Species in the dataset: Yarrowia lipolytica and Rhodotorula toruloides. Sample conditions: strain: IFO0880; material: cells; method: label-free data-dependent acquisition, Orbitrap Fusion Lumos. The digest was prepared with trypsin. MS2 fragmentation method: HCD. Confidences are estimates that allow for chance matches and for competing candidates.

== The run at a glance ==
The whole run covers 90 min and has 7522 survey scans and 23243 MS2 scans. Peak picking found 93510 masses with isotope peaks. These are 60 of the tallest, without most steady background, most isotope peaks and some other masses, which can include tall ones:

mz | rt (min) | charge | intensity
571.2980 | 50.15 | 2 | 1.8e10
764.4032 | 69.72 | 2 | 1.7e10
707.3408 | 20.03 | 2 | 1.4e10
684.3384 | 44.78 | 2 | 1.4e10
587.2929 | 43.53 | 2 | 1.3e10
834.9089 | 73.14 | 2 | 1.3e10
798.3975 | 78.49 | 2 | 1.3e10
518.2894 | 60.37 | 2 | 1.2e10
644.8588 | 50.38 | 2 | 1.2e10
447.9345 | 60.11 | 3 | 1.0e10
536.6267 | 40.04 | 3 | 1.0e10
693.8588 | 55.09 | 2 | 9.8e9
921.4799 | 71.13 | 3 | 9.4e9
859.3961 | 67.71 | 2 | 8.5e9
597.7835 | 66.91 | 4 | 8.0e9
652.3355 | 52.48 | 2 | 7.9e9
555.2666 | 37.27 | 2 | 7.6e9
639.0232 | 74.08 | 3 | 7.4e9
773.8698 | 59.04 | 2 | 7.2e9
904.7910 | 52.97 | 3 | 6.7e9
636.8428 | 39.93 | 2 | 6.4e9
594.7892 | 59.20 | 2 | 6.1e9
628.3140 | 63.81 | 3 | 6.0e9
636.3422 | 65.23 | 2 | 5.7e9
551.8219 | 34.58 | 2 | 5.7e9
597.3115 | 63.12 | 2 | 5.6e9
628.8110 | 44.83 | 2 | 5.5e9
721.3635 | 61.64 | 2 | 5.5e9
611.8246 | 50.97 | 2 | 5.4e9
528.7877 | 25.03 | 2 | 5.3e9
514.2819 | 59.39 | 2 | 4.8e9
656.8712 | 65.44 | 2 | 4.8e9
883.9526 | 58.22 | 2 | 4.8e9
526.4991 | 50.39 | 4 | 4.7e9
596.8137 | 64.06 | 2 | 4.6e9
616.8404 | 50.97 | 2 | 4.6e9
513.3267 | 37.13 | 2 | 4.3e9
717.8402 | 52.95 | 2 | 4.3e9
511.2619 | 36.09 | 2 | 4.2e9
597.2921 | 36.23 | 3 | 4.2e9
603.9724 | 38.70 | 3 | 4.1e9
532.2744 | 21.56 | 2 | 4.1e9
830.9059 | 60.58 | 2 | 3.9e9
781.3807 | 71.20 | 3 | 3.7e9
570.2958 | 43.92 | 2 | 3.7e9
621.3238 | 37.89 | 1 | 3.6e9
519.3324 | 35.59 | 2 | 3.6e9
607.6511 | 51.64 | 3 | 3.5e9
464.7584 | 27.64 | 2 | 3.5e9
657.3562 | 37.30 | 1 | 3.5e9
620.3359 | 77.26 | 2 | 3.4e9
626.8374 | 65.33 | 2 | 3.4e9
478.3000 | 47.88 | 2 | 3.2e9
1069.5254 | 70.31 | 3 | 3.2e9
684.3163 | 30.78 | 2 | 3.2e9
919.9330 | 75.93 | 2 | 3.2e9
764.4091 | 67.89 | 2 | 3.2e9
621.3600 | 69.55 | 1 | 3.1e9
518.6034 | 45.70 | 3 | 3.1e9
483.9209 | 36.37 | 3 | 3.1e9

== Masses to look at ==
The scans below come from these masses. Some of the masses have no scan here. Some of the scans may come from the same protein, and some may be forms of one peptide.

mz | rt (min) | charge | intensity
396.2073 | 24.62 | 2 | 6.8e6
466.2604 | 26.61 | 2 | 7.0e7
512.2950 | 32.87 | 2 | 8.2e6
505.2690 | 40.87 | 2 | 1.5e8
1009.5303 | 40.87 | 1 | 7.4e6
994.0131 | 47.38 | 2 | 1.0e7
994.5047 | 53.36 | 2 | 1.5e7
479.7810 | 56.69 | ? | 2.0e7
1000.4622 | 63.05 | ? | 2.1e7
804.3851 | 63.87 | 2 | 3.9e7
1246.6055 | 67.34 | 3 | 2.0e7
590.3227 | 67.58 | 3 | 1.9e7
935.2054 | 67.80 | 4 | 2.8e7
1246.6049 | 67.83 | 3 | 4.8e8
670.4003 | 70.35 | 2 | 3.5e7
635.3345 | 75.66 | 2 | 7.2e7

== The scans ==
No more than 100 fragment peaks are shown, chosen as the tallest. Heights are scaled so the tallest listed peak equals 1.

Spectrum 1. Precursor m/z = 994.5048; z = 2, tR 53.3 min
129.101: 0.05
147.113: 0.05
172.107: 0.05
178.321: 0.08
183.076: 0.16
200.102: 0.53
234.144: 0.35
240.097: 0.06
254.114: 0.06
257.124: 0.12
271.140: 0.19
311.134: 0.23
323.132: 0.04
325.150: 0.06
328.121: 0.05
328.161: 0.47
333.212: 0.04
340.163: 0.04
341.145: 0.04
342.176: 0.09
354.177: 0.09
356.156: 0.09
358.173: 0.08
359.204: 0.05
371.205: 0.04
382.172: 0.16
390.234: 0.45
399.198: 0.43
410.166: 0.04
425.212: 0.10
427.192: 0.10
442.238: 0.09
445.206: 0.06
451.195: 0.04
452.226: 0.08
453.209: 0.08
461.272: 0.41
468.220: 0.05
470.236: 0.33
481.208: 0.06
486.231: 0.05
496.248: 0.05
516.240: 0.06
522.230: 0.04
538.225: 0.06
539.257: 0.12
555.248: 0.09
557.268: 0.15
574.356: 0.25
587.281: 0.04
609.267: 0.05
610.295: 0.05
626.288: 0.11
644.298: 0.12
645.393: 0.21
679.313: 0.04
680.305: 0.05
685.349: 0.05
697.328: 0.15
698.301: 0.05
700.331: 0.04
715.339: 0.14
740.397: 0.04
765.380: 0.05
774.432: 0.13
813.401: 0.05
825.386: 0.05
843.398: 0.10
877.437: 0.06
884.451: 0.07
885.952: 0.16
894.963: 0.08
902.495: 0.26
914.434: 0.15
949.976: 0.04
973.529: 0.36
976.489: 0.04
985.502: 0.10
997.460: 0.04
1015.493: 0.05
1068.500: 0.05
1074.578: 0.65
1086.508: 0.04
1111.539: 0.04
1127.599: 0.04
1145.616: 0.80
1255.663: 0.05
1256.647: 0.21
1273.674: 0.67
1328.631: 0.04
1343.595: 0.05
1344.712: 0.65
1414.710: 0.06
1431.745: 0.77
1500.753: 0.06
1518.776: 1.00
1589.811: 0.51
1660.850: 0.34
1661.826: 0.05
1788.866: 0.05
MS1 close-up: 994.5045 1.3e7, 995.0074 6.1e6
Top hit: AQQAASSAQATAQQ(deam)ALAGVSK - 98%
Source protein: F-type H+-transporting ATPase subunit g (FGENESH: predicted gene_1.635, A0A0K3C563)
Matched peaks: y1-H2O = 129.101; y1 = 147.113; a2 = 172.107; b2-NH3 = 183.076; b2 = 200.102; y2 = 234.144; internal-QQ = 257.124; internal-QAA = 271.140; b3-NH3 = 311.134; b3 = 328.161; y3 = 333.212; internal-QAAS = 358.173; a4 = 371.205; b4-NH3 = 382.172; y4 = 390.234; b4 = 399.198; a5 = 442.238; b5-H2O = 452.226; b5-NH3 = 453.209; y5 = 461.272; b5 = 470.236; b6-H2O = 539.257; b6 = 557.268; y6 = 574.356; b7-H2O = 626.288; b7 = 644.298; y7 = 645.393; b8-H2O = 697.328; b8 = 715.339; y8 = 774.432; b9-H2O = 825.386; b9 = 843.398; y19-H2O²⁺ = 885.952; y19²⁺ = 894.963; y9 = 902.495; b10 = 914.434; y20-H2O²⁺ = 949.976; y10 = 973.529; prec-H2O²⁺ = 985.502; b12-H2O = 1068.500; y11 = 1074.578; b12 = 1086.508; y12-H2O = 1127.599; y12 = 1145.616; y13-H2O = 1255.663; y13-NH3 = 1256.647; y13 = 1273.674; y14 = 1344.712; y15-NH3 = 1414.710; y15 = 1431.745; y16-H2O = 1500.753; y16 = 1518.776; y17 = 1589.811; y18 = 1660.850

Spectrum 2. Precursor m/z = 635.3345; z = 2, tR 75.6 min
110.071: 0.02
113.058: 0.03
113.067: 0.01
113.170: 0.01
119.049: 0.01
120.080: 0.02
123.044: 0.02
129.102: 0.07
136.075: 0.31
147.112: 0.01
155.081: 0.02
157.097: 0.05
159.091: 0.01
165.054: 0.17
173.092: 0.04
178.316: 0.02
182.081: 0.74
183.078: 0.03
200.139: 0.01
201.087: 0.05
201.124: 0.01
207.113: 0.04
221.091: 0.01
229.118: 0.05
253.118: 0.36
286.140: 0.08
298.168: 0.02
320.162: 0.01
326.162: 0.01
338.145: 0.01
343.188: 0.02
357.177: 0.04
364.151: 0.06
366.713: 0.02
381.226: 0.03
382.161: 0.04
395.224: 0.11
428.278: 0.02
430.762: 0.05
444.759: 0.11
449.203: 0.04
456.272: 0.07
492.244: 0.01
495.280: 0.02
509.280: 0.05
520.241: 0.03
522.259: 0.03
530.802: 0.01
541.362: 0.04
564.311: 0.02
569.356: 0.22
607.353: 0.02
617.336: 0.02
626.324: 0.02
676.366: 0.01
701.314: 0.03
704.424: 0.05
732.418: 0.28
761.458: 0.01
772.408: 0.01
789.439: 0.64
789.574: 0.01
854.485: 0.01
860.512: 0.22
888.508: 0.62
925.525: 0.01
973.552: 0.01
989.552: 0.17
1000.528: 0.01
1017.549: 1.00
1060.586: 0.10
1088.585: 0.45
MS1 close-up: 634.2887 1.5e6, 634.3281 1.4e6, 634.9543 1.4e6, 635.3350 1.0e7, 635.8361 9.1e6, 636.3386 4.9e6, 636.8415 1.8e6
Top hit: RWLLYGVEAY - 99%
Source protein: F-type H+-transporting ATPase subunit g (FGENESH: predicted gene_1.635, A0A0K3C563)
Matched peaks: internal-GV-CO = 129.102; imm(Y) = 136.075; internal-GV = 157.097; imm(W) = 159.091; internal-EA-CO = 173.092; y1 = 182.081; internal-EA-H2O = 183.078; internal-EA = 201.087; internal-VE-CO = 201.124; internal-YG = 221.091; internal-VE = 229.118; y2 = 253.118; internal-GVE = 286.140; internal-YGV = 320.162; b2-NH3 = 326.162; b2 = 343.188; internal-GVEA = 357.177; y3-H2O = 364.151; b5²⁺ = 366.713; y3 = 382.161; b6²⁺ = 395.224; a3 = 428.278; b7²⁺ = 444.759; internal-YGVE = 449.203; b3 = 456.272; b8²⁺ = 509.280; y5-H2O = 520.241; a4 = 541.362; b4 = 569.356; prec-H2O²⁺ = 626.324; y6 = 701.314; a5 = 704.424; b5 = 732.418; b6-NH3 = 772.408; b6 = 789.439; a7 = 860.512; b7 = 888.508; a8 = 989.552; b8-NH3 = 1000.528; b8 = 1017.549; b9 = 1088.585

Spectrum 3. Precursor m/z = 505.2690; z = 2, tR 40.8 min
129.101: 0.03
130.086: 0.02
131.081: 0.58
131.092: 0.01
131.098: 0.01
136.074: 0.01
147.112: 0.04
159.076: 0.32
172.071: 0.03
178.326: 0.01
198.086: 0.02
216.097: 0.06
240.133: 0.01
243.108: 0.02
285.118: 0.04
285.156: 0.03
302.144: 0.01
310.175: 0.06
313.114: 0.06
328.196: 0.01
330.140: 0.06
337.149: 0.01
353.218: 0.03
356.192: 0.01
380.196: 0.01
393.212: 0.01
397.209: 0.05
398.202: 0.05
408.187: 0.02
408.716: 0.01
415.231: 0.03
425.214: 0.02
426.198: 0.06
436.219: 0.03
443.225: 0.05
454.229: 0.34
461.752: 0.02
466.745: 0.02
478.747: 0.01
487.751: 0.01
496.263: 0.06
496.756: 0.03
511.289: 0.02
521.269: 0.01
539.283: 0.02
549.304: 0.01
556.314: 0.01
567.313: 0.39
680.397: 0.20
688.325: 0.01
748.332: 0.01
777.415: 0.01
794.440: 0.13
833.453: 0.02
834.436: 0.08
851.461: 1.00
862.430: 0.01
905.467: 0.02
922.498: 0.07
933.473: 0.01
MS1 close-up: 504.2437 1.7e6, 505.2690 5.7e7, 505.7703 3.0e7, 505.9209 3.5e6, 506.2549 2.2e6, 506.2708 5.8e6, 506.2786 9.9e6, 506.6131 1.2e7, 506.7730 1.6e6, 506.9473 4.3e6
Top hit: SAGNLLGSYK - 99%
Source protein: F-type H+-transporting ATPase subunit g (FGENESH: predicted gene_1.635, A0A0K3C563)
Matched peaks: y1-H2O = 129.101; y1-NH3 = 130.086; a2 = 131.081; imm(Y) = 136.074; y1 = 147.112; b2 = 159.076; internal-GN = 172.071; b3-H2O = 198.086; b3 = 216.097; internal-AGN = 243.108; internal-GNL = 285.156; a4 = 302.144; y2 = 310.175; b4-NH3 = 313.114; b4 = 330.140; internal-AGNL = 356.192; y3 = 397.209; a5 = 415.231; b5-H2O = 425.214; b5-NH3 = 426.198; y4-H2O = 436.219; b5 = 443.225; y4 = 454.229; y9²⁺ = 461.752; prec-H2O²⁺ = 496.263; prec-NH3²⁺ = 496.756; b6-NH3 = 539.283; y5-H2O = 549.304; b6 = 556.314; y5 = 567.313; y6 = 680.397; y7-NH3 = 777.415; y7 = 794.440; y8-H2O = 833.453; y8-NH3 = 834.436; y8 = 851.461; y9-NH3 = 905.467; y9 = 922.498

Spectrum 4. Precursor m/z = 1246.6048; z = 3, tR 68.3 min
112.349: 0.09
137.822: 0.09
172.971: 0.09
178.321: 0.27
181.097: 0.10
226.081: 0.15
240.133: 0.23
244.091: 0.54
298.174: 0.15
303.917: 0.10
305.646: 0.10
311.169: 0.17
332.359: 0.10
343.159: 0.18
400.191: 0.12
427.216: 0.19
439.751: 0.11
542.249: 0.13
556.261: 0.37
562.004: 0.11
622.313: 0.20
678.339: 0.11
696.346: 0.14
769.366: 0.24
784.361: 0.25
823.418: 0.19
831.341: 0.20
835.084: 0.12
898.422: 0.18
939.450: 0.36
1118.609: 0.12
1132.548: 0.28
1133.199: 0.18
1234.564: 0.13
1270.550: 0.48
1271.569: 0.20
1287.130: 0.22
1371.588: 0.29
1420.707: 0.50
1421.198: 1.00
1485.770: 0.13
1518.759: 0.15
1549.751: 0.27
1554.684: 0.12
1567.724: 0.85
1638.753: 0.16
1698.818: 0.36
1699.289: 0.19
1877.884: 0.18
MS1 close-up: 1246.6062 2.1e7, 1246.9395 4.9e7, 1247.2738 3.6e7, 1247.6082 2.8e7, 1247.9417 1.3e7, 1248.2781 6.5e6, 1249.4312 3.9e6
Top hit: ENVPTVEEPVAPVVAAEEPAAAPVTPAAAESSDEEHK - 90%
Source protein: Uncharacterized protein (FGENESH: predicted gene_1.505, A0A0K3C4S4)
Matched peaks: b2-H2O = 226.081; internal-PAA = 240.133; b2 = 244.091; internal-VPT = 298.174; internal-NVP = 311.169; b3 = 343.159; internal-PTVE = 427.216; y4 = 542.249; internal-PTVEE = 556.261; b6-H2O = 622.313; b7 = 769.366; y15²⁺ = 784.361; y7 = 831.341; b8 = 898.422; y19²⁺ = 939.450; y34³⁺ = 1132.548; y12 = 1270.550; y26²⁺ = 1287.130; y13 = 1371.588; y29²⁺ = 1420.707; y29²⁺ 13C = 1421.198; y31²⁺ = 1549.751; y15 = 1567.724; y16 = 1638.753; y19 = 1877.884

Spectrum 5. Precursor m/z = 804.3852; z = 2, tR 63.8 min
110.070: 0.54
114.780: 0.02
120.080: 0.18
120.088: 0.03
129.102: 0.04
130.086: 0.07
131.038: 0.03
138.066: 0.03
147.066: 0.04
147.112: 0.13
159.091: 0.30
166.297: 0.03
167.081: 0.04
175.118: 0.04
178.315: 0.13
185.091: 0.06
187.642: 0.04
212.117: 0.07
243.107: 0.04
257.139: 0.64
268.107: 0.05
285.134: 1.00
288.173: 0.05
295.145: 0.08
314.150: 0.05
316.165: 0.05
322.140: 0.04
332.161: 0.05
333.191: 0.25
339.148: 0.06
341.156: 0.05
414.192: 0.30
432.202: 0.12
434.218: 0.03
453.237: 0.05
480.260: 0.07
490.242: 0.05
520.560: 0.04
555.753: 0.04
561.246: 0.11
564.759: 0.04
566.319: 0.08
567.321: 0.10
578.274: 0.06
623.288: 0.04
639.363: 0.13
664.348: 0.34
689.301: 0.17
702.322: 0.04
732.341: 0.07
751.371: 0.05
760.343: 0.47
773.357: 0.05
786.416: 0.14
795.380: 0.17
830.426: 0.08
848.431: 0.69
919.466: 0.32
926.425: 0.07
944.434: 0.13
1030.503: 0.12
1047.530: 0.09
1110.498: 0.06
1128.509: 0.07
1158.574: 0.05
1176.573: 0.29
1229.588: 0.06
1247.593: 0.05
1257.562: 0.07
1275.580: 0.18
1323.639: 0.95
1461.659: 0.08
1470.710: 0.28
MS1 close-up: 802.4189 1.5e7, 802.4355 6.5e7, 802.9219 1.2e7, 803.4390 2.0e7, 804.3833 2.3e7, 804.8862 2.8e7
Top hit: HFFQ(deam)QAPSPSFWK - 99%
Source protein: F-type H+-transporting ATPase subunit g (FGENESH: predicted gene_1.635, A0A0K3C563)
Matched peaks: imm(H) = 110.070; imm(F) = 120.080; y1-H2O = 129.102; y1-NH3 = 130.086; y1 = 147.112; imm(W) = 159.091; internal-PS-H2O = 167.081; internal-PS = 185.091; a2 = 257.139; b2 = 285.134; internal-FF = 295.145; internal-PSF-H2O = 314.150; y2-NH3 = 316.165; internal-PSF = 332.161; y2 = 333.191; b3-H2O = 414.192; b3 = 432.202; y3 = 480.260; b10-H2O²⁺ = 555.753; b4 = 561.246; b10²⁺ = 564.759; y5 = 664.348; b5 = 689.301; internal-PSPSFW = 702.322; a6 = 732.341; y6 = 751.371; b6 = 760.343; prec-H2O²⁺ = 795.380; y7-H2O = 830.426; y7 = 848.431; y8 = 919.466; b8-H2O = 926.425; b8 = 944.434; y9-NH3 = 1030.503; y9 = 1047.530; b10-H2O = 1110.498; b10 = 1128.509; y10-H2O = 1158.574; y10 = 1176.573; a11 = 1247.593; b11-H2O = 1257.562; b11 = 1275.580; y11 = 1323.639; b12 = 1461.659; y12 = 1470.710

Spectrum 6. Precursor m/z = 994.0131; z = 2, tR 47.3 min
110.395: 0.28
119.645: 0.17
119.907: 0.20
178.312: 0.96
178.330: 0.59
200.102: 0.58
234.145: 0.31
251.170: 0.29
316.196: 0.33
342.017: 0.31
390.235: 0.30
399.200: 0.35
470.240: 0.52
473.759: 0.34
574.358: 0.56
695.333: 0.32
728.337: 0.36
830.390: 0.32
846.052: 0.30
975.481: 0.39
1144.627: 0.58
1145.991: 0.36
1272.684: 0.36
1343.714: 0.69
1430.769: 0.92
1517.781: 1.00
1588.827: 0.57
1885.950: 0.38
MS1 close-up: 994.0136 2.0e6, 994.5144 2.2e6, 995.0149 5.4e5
Compared with scan 1, this peptide measures about 0.98 Da lighter. Shared peaks include that scan's b2, b4, b5, y2, y4 and y6. Moved by the same mass: scan 1's y12 to 1144.627, y13 to 1272.684, y14 to 1343.714, y15 to 1430.769, y16 to 1517.781.
Top hit: AQQAASSAQATAQQALAGVSK - 99%
Source protein: F-type H+-transporting ATPase subunit g (FGENESH: predicted gene_1.635, A0A0K3C563)
Matched peaks: b2 = 200.102; y2 = 234.145; y4 = 390.235; b4 = 399.200; b5 = 470.240; y6 = 574.358; y12 = 1144.627; y13 = 1272.684; y14 = 1343.714; y15 = 1430.769; y16 = 1517.781; y17 = 1588.827

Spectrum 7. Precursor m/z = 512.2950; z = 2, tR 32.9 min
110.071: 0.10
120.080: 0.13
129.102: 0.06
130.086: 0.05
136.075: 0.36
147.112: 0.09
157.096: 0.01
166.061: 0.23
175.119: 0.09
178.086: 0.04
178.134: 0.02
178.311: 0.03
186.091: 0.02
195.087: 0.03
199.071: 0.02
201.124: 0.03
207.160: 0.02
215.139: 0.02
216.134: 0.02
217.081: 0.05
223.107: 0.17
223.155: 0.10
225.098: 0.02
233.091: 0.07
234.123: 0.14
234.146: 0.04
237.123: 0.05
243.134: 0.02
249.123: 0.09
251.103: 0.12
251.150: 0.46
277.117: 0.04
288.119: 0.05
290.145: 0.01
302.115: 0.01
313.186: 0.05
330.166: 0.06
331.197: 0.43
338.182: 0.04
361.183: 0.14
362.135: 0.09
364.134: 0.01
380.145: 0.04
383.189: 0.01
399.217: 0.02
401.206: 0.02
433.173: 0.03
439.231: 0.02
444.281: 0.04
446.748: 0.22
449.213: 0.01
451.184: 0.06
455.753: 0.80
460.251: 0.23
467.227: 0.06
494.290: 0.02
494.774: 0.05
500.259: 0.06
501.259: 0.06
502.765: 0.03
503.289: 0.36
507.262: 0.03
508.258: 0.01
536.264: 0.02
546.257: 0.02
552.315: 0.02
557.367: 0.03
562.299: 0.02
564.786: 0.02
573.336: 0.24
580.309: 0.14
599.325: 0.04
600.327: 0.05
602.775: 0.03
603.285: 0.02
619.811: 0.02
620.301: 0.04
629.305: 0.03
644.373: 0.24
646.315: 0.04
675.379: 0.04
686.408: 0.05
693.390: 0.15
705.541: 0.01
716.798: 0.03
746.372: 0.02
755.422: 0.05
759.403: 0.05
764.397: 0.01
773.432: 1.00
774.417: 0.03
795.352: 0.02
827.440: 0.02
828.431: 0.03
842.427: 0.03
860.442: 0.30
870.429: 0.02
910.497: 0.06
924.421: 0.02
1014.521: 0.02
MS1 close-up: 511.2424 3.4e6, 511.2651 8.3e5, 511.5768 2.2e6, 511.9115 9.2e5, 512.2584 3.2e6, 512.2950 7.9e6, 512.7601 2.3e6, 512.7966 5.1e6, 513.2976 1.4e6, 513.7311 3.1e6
Top hit: IHSELLPSK - 99%
Source protein: Histone H2A (RHTO0S_13e00122g, A0A061B9S1)
Matched peaks: imm(H) = 110.071; y1-H2O = 129.102; y1-NH3 = 130.086; y1 = 147.112; internal-SE-H2O = 199.071; internal-EL-CO = 215.139; y2-H2O = 216.134; internal-SE = 217.081; a2 = 223.155; internal-HS = 225.098; y2 = 234.146; internal-EL = 243.134; b2 = 251.150; y3-H2O = 313.186; internal-SEL = 330.166; y3 = 331.197; b3 = 338.182; a4 = 439.231; y4 = 444.281; y8-H2O²⁺ = 446.748; b4-H2O = 449.213; y8²⁺ = 455.753; b4 = 467.227; prec-H2O²⁺ = 503.289; a5 = 552.315; y5 = 557.367; b5-H2O = 562.299; b5 = 580.309; b6-H2O = 675.379; y6 = 686.408; b6 = 693.390; y7-H2O = 755.422; y7 = 773.432; y8 = 910.497

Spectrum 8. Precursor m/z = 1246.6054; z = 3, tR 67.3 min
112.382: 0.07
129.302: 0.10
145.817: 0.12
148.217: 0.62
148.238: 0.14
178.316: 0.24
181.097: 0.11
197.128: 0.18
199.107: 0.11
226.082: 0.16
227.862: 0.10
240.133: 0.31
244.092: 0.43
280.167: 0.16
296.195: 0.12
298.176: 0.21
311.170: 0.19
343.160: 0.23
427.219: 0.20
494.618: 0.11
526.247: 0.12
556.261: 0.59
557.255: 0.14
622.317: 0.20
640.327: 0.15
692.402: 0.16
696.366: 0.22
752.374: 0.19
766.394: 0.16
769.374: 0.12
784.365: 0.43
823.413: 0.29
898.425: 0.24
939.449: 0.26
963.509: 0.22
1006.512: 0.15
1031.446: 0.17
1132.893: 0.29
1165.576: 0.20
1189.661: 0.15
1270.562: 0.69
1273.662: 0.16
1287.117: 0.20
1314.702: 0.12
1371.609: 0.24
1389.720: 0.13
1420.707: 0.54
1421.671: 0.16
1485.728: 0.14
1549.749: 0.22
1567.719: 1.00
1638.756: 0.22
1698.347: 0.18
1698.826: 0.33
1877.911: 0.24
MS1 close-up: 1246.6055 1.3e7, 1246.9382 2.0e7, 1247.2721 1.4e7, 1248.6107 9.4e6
Same precursor as scan 4. Shared peaks include scan 4's y15, y15²⁺, y16, y19, y19²⁺, y26²⁺, y29²⁺ and y31²⁺.
Top hit: ENVPTVEEPVAPVVAAEEPAAAPVTPAAAESSDEEHK - 90%
Source protein: Uncharacterized protein (FGENESH: predicted gene_1.505, A0A0K3C4S4)
Matched peaks: internal-PT-H2O = 181.097; internal-VP = 197.128; internal-PT = 199.107; b2-H2O = 226.082; internal-PAA = 240.133; b2 = 244.092; internal-VPT-H2O = 280.167; internal-PVV = 296.195; internal-VPT = 298.176; internal-NVP = 311.170; b3 = 343.160; internal-PTVE = 427.219; internal-PTVEE = 556.261; b6-H2O = 622.317; b6 = 640.327; b7 = 769.374; y15²⁺ = 784.365; b8 = 898.425; y19²⁺ = 939.449; y9 = 1031.446; b11 = 1165.576; y12 = 1270.562; y26²⁺ = 1287.117; y13 = 1371.609; y29²⁺ = 1420.707; y31²⁺ = 1549.749; y15 = 1567.719; y16 = 1638.756; y34²⁺ = 1698.347; y19 = 1877.911

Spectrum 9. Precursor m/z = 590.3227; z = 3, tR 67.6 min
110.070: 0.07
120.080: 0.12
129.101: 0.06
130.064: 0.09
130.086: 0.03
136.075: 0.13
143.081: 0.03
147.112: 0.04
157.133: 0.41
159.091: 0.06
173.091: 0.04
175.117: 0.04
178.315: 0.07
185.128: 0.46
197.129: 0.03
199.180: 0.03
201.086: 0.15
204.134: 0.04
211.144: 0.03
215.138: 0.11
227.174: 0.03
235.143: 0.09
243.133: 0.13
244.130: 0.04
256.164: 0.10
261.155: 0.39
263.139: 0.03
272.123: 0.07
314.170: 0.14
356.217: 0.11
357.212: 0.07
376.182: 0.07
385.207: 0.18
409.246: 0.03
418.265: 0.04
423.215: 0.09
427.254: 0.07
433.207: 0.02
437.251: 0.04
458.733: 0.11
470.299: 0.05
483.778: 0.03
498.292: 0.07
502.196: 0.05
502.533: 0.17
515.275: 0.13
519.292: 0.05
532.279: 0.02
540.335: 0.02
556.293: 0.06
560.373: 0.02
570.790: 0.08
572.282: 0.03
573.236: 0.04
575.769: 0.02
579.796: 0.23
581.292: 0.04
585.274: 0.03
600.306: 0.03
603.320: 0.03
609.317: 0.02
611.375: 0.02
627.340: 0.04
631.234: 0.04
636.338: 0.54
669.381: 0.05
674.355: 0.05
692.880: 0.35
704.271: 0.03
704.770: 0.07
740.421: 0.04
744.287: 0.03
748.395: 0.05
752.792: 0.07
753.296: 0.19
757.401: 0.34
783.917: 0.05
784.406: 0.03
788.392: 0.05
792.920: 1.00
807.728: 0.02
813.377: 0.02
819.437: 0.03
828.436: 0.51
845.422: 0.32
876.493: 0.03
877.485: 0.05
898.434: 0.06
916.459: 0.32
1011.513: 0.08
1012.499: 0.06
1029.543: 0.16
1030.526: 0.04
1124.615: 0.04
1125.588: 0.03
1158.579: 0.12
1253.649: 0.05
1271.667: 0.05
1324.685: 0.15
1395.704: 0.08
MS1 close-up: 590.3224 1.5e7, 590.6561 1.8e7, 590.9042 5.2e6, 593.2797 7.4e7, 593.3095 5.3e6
Top hit: LAAEILELAGNAARDNK - 99%
Source protein: Histone H2A (RHTO0S_13e00122g, A0A061B9S1)
Matched peaks: y1-H2O = 129.101; y1-NH3 = 130.086; internal-AA = 143.081; y1 = 147.112; a2 = 157.133; internal-AE-CO = 173.091; b2 = 185.128; internal-IL-CO = 199.180; internal-AE = 201.086; internal-EI-CO = 215.138; internal-IL = 227.174; internal-EI = 243.133; y2-NH3 = 244.130; b3 = 256.164; y2 = 261.155; internal-AAE = 272.123; internal-AEI = 314.170; internal-EIL = 356.217; a4 = 357.212; y3 = 376.182; b4 = 385.207; y8²⁺ = 423.215; internal-AEIL = 427.254; y9²⁺ = 458.733; a5 = 470.299; b5 = 498.292; y10²⁺ = 515.275; y4 = 532.279; y11-H2O²⁺ = 570.790; y11²⁺ = 579.796; y5 = 603.320; b6 = 611.375; y12²⁺ = 636.338; y6 = 674.355; y13²⁺ = 692.880; b7 = 740.421; y14-H2O²⁺ = 748.395; y14²⁺ = 757.401; y15-H2O²⁺ = 783.917; y15-NH3²⁺ = 784.406; y7 = 788.392; y15²⁺ = 792.920; y16-H2O²⁺ = 819.437; y16²⁺ = 828.436; y8 = 845.422; y9 = 916.459; y10 = 1029.543; y11 = 1158.579; y12-H2O = 1253.649; y12 = 1271.667

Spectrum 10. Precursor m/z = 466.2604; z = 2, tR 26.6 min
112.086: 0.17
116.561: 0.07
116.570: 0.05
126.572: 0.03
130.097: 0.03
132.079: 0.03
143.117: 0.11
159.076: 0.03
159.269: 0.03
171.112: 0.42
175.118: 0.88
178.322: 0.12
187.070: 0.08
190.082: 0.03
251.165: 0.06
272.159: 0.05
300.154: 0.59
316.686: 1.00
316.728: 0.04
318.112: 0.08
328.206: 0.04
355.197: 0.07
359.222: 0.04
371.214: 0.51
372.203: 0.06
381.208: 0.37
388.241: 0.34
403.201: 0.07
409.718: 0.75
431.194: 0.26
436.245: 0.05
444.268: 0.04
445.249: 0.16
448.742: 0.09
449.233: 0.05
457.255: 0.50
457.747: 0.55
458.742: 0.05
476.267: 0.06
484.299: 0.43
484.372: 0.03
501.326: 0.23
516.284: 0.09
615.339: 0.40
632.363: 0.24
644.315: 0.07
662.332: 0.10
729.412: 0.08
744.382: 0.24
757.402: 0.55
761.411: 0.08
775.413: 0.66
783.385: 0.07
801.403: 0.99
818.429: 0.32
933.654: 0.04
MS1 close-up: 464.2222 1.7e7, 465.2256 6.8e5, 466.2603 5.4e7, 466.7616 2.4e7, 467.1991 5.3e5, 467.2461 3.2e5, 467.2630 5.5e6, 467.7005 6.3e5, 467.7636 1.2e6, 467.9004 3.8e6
Top hit: LGEMIGRR - 99%
Source protein: F-type H+-transporting ATPase subunit g (FGENESH: predicted gene_1.635, A0A0K3C563)
Matched peaks: imm(R-NH3) = 112.086; a2 = 143.117; internal-GE-CO = 159.076; b2 = 171.112; y1 = 175.118; internal-GE = 187.070; y4²⁺ = 251.165; a3 = 272.159; b3 = 300.154; y5²⁺ = 316.686; internal-GEM = 318.112; y3-NH3 = 371.214; y6-H2O²⁺ = 372.203; y6²⁺ = 381.208; y3 = 388.241; a4 = 403.201; y7²⁺ = 409.718; b4 = 431.194; prec-H2O²⁺ = 457.255; prec-NH3²⁺ = 457.747; y4-NH3 = 484.299; y4 = 501.326; y5-NH3 = 615.339; y5 = 632.363; y6-NH3 = 744.382; b7 = 757.402; y6 = 761.411; y7-NH3 = 801.403; y7 = 818.429

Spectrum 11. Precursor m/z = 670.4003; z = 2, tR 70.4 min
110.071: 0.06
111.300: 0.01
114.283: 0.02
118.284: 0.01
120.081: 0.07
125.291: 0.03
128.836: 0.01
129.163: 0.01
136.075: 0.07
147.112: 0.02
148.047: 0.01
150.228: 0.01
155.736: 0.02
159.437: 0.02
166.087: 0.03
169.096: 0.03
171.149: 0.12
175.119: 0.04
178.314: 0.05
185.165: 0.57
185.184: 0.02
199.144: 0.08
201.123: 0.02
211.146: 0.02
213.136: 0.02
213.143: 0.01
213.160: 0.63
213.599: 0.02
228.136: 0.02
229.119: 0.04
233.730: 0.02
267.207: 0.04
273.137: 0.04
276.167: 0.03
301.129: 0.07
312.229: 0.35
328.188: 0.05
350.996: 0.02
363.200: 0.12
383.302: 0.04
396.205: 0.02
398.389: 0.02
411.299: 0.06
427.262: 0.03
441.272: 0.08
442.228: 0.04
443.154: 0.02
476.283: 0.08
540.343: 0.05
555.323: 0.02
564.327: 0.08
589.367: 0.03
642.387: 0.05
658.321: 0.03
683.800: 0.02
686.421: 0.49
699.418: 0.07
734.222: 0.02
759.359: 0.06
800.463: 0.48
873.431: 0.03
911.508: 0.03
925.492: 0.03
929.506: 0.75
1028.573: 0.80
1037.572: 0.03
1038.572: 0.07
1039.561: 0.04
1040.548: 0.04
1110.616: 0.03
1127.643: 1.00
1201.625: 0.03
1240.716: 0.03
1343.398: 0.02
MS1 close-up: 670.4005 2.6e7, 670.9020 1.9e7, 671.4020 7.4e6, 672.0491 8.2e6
Top hit: VIVVENPLLSTR - 99%
Source protein: Actin (FGENESH: predicted gene_3.148, A0A0K3CF72)
Matched peaks: internal-VV-CO = 171.149; y1 = 175.119; a2 = 185.165; internal-VV = 199.144; internal-LS = 201.123; internal-PL = 211.146; b2 = 213.160; internal-VE = 229.119; y2 = 276.167; b3 = 312.229; internal-VVE = 328.188; y3 = 363.200; a4 = 383.302; b4 = 411.299; internal-IVVE = 441.272; internal-VVEN = 442.228; y4 = 476.283; b5 = 540.343; y10-H2O²⁺ = 555.323; y10²⁺ = 564.327; y5 = 589.367; y6 = 686.421; y7 = 800.463; y8 = 929.506; y9 = 1028.573; y10-NH3 = 1110.616; y10 = 1127.643; y11 = 1240.716

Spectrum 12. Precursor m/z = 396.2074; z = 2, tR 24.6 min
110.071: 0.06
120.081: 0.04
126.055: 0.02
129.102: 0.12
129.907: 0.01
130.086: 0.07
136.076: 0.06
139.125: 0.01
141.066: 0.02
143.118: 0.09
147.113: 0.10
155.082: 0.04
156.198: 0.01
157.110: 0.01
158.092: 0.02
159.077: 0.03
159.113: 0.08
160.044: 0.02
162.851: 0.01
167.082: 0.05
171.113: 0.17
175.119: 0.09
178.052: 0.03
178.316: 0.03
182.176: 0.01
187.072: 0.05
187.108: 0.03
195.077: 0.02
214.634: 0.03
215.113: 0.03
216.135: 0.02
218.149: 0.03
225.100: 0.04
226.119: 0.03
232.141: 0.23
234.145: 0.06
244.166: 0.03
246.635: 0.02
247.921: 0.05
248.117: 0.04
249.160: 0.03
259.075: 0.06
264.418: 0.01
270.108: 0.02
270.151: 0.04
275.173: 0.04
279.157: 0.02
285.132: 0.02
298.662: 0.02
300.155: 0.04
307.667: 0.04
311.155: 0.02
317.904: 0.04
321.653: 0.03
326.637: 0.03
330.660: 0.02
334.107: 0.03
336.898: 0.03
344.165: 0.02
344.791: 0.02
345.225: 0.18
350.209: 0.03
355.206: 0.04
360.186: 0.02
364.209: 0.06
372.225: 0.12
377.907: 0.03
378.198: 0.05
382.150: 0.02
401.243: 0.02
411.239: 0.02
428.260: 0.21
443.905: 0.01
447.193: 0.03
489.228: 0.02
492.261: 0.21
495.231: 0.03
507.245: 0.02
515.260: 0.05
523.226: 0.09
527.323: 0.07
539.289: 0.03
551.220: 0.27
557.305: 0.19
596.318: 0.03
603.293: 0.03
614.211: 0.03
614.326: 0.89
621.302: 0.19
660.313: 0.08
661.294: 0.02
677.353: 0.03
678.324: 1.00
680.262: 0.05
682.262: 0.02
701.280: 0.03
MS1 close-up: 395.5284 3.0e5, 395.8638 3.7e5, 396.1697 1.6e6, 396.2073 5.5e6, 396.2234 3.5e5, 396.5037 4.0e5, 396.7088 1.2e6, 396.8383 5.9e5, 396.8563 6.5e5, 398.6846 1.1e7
Relative to scan 10, this peptide measures about 140.11 Da lighter. The peaks in common include scan 10's b2, b3 and y1. Shifted by that mass, divided by the ion's charge: that scan's y5 to 492.261 (y4 here), y5²⁺ to 246.635 (y4²⁺ here), y6 to 621.302 (y5 here), y6²⁺ to 311.155 (y5²⁺ here), y7 to 678.324 (y6 here).
Top hit: LGEM(ox)IGR - 99%
Source protein: F-type H+-transporting ATPase subunit g (FGENESH: predicted gene_1.635, A0A0K3C563)
Matched peaks: a2 = 143.118; y1-H2O = 157.110; y1-NH3 = 158.092; b2 = 171.113; y1 = 175.119; y4-CH4SO²⁺ = 214.634; y2-NH3 = 215.113; y2 = 232.141; y4²⁺ = 246.635; y5-CH4SO²⁺ = 279.157; b3 = 300.155; y5²⁺ = 311.155; y6-H2O²⁺ = 330.660; internal-GEM(ox) = 334.107; y3 = 345.225; prec-CH4SO²⁺ = 364.209; y4-CH4SO = 428.260; b4 = 447.193; y4 = 492.261; y5-CH4SO = 557.305; y5-H2O = 603.293; y6-CH4SO = 614.326; y5 = 621.302; y6-H2O = 660.313; y6-NH3 = 661.294; y6 = 678.324

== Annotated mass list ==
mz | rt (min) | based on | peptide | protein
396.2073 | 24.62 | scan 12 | LGEM(ox)IGR | F-type H+-transporting ATPase subunit g (A0A0K3C563)
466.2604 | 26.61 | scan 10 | LGEMIGRR | F-type H+-transporting ATPase subunit g (A0A0K3C563)
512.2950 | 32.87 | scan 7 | IHSELLPSK | Histone H2A (A0A061B9S1)
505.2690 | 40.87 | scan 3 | SAGNLLGSYK | F-type H+-transporting ATPase subunit g (A0A0K3C563)
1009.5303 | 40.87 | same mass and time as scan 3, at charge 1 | SAGNLLGSYK | F-type H+-transporting ATPase subunit g (A0A0K3C563)
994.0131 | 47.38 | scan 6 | AQQAASSAQATAQQALAGVSK | F-type H+-transporting ATPase subunit g (A0A0K3C563)
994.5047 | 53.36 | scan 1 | AQQAASSAQATAQQ(deam)ALAGVSK | F-type H+-transporting ATPase subunit g (A0A0K3C563)
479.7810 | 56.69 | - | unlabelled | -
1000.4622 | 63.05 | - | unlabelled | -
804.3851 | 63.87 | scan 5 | HFFQ(deam)QAPSPSFWK | F-type H+-transporting ATPase subunit g (A0A0K3C563)
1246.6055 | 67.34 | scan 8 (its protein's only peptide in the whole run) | ENVPTVEEPVAPVVAAEEPAAAPVTPAAAESSDEEHK | Uncharacterized protein (A0A0K3C4S4) (rests on one peptide)
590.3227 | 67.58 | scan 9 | LAAEILELAGNAARDNK | Histone H2A (A0A061B9S1)
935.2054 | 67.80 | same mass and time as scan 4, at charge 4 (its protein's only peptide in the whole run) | ENVPTVEEPVAPVVAAEEPAAAPVTPAAAESSDEEHK | Uncharacterized protein (A0A0K3C4S4) (rests on one peptide)
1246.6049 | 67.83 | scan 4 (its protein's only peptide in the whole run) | ENVPTVEEPVAPVVAAEEPAAAPVTPAAAESSDEEHK | Uncharacterized protein (A0A0K3C4S4) (rests on one peptide)
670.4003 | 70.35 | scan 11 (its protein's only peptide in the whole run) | VIVVENPLLSTR | Actin (A0A0K3CF72) (rests on one peptide)
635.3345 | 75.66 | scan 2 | RWLLYGVEAY | F-type H+-transporting ATPase subunit g (A0A0K3C563)

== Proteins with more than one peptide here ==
- Scans 1, 2, 3, 5, 6, 10 and 12: 6 peptides of F-type H+-transporting ATPase subunit g (FGENESH: predicted gene_1.635, A0A0K3C563). These scans cover residues 30-60, 106-118, 128-137 and 142-149 of its 165 residues.
- Scans 7 and 9: 2 peptides of Histone H2A (RHTO0S_13e00122g, A0A061B9S1). These scans cover residues 63-79 and 116-124 of its 137 residues.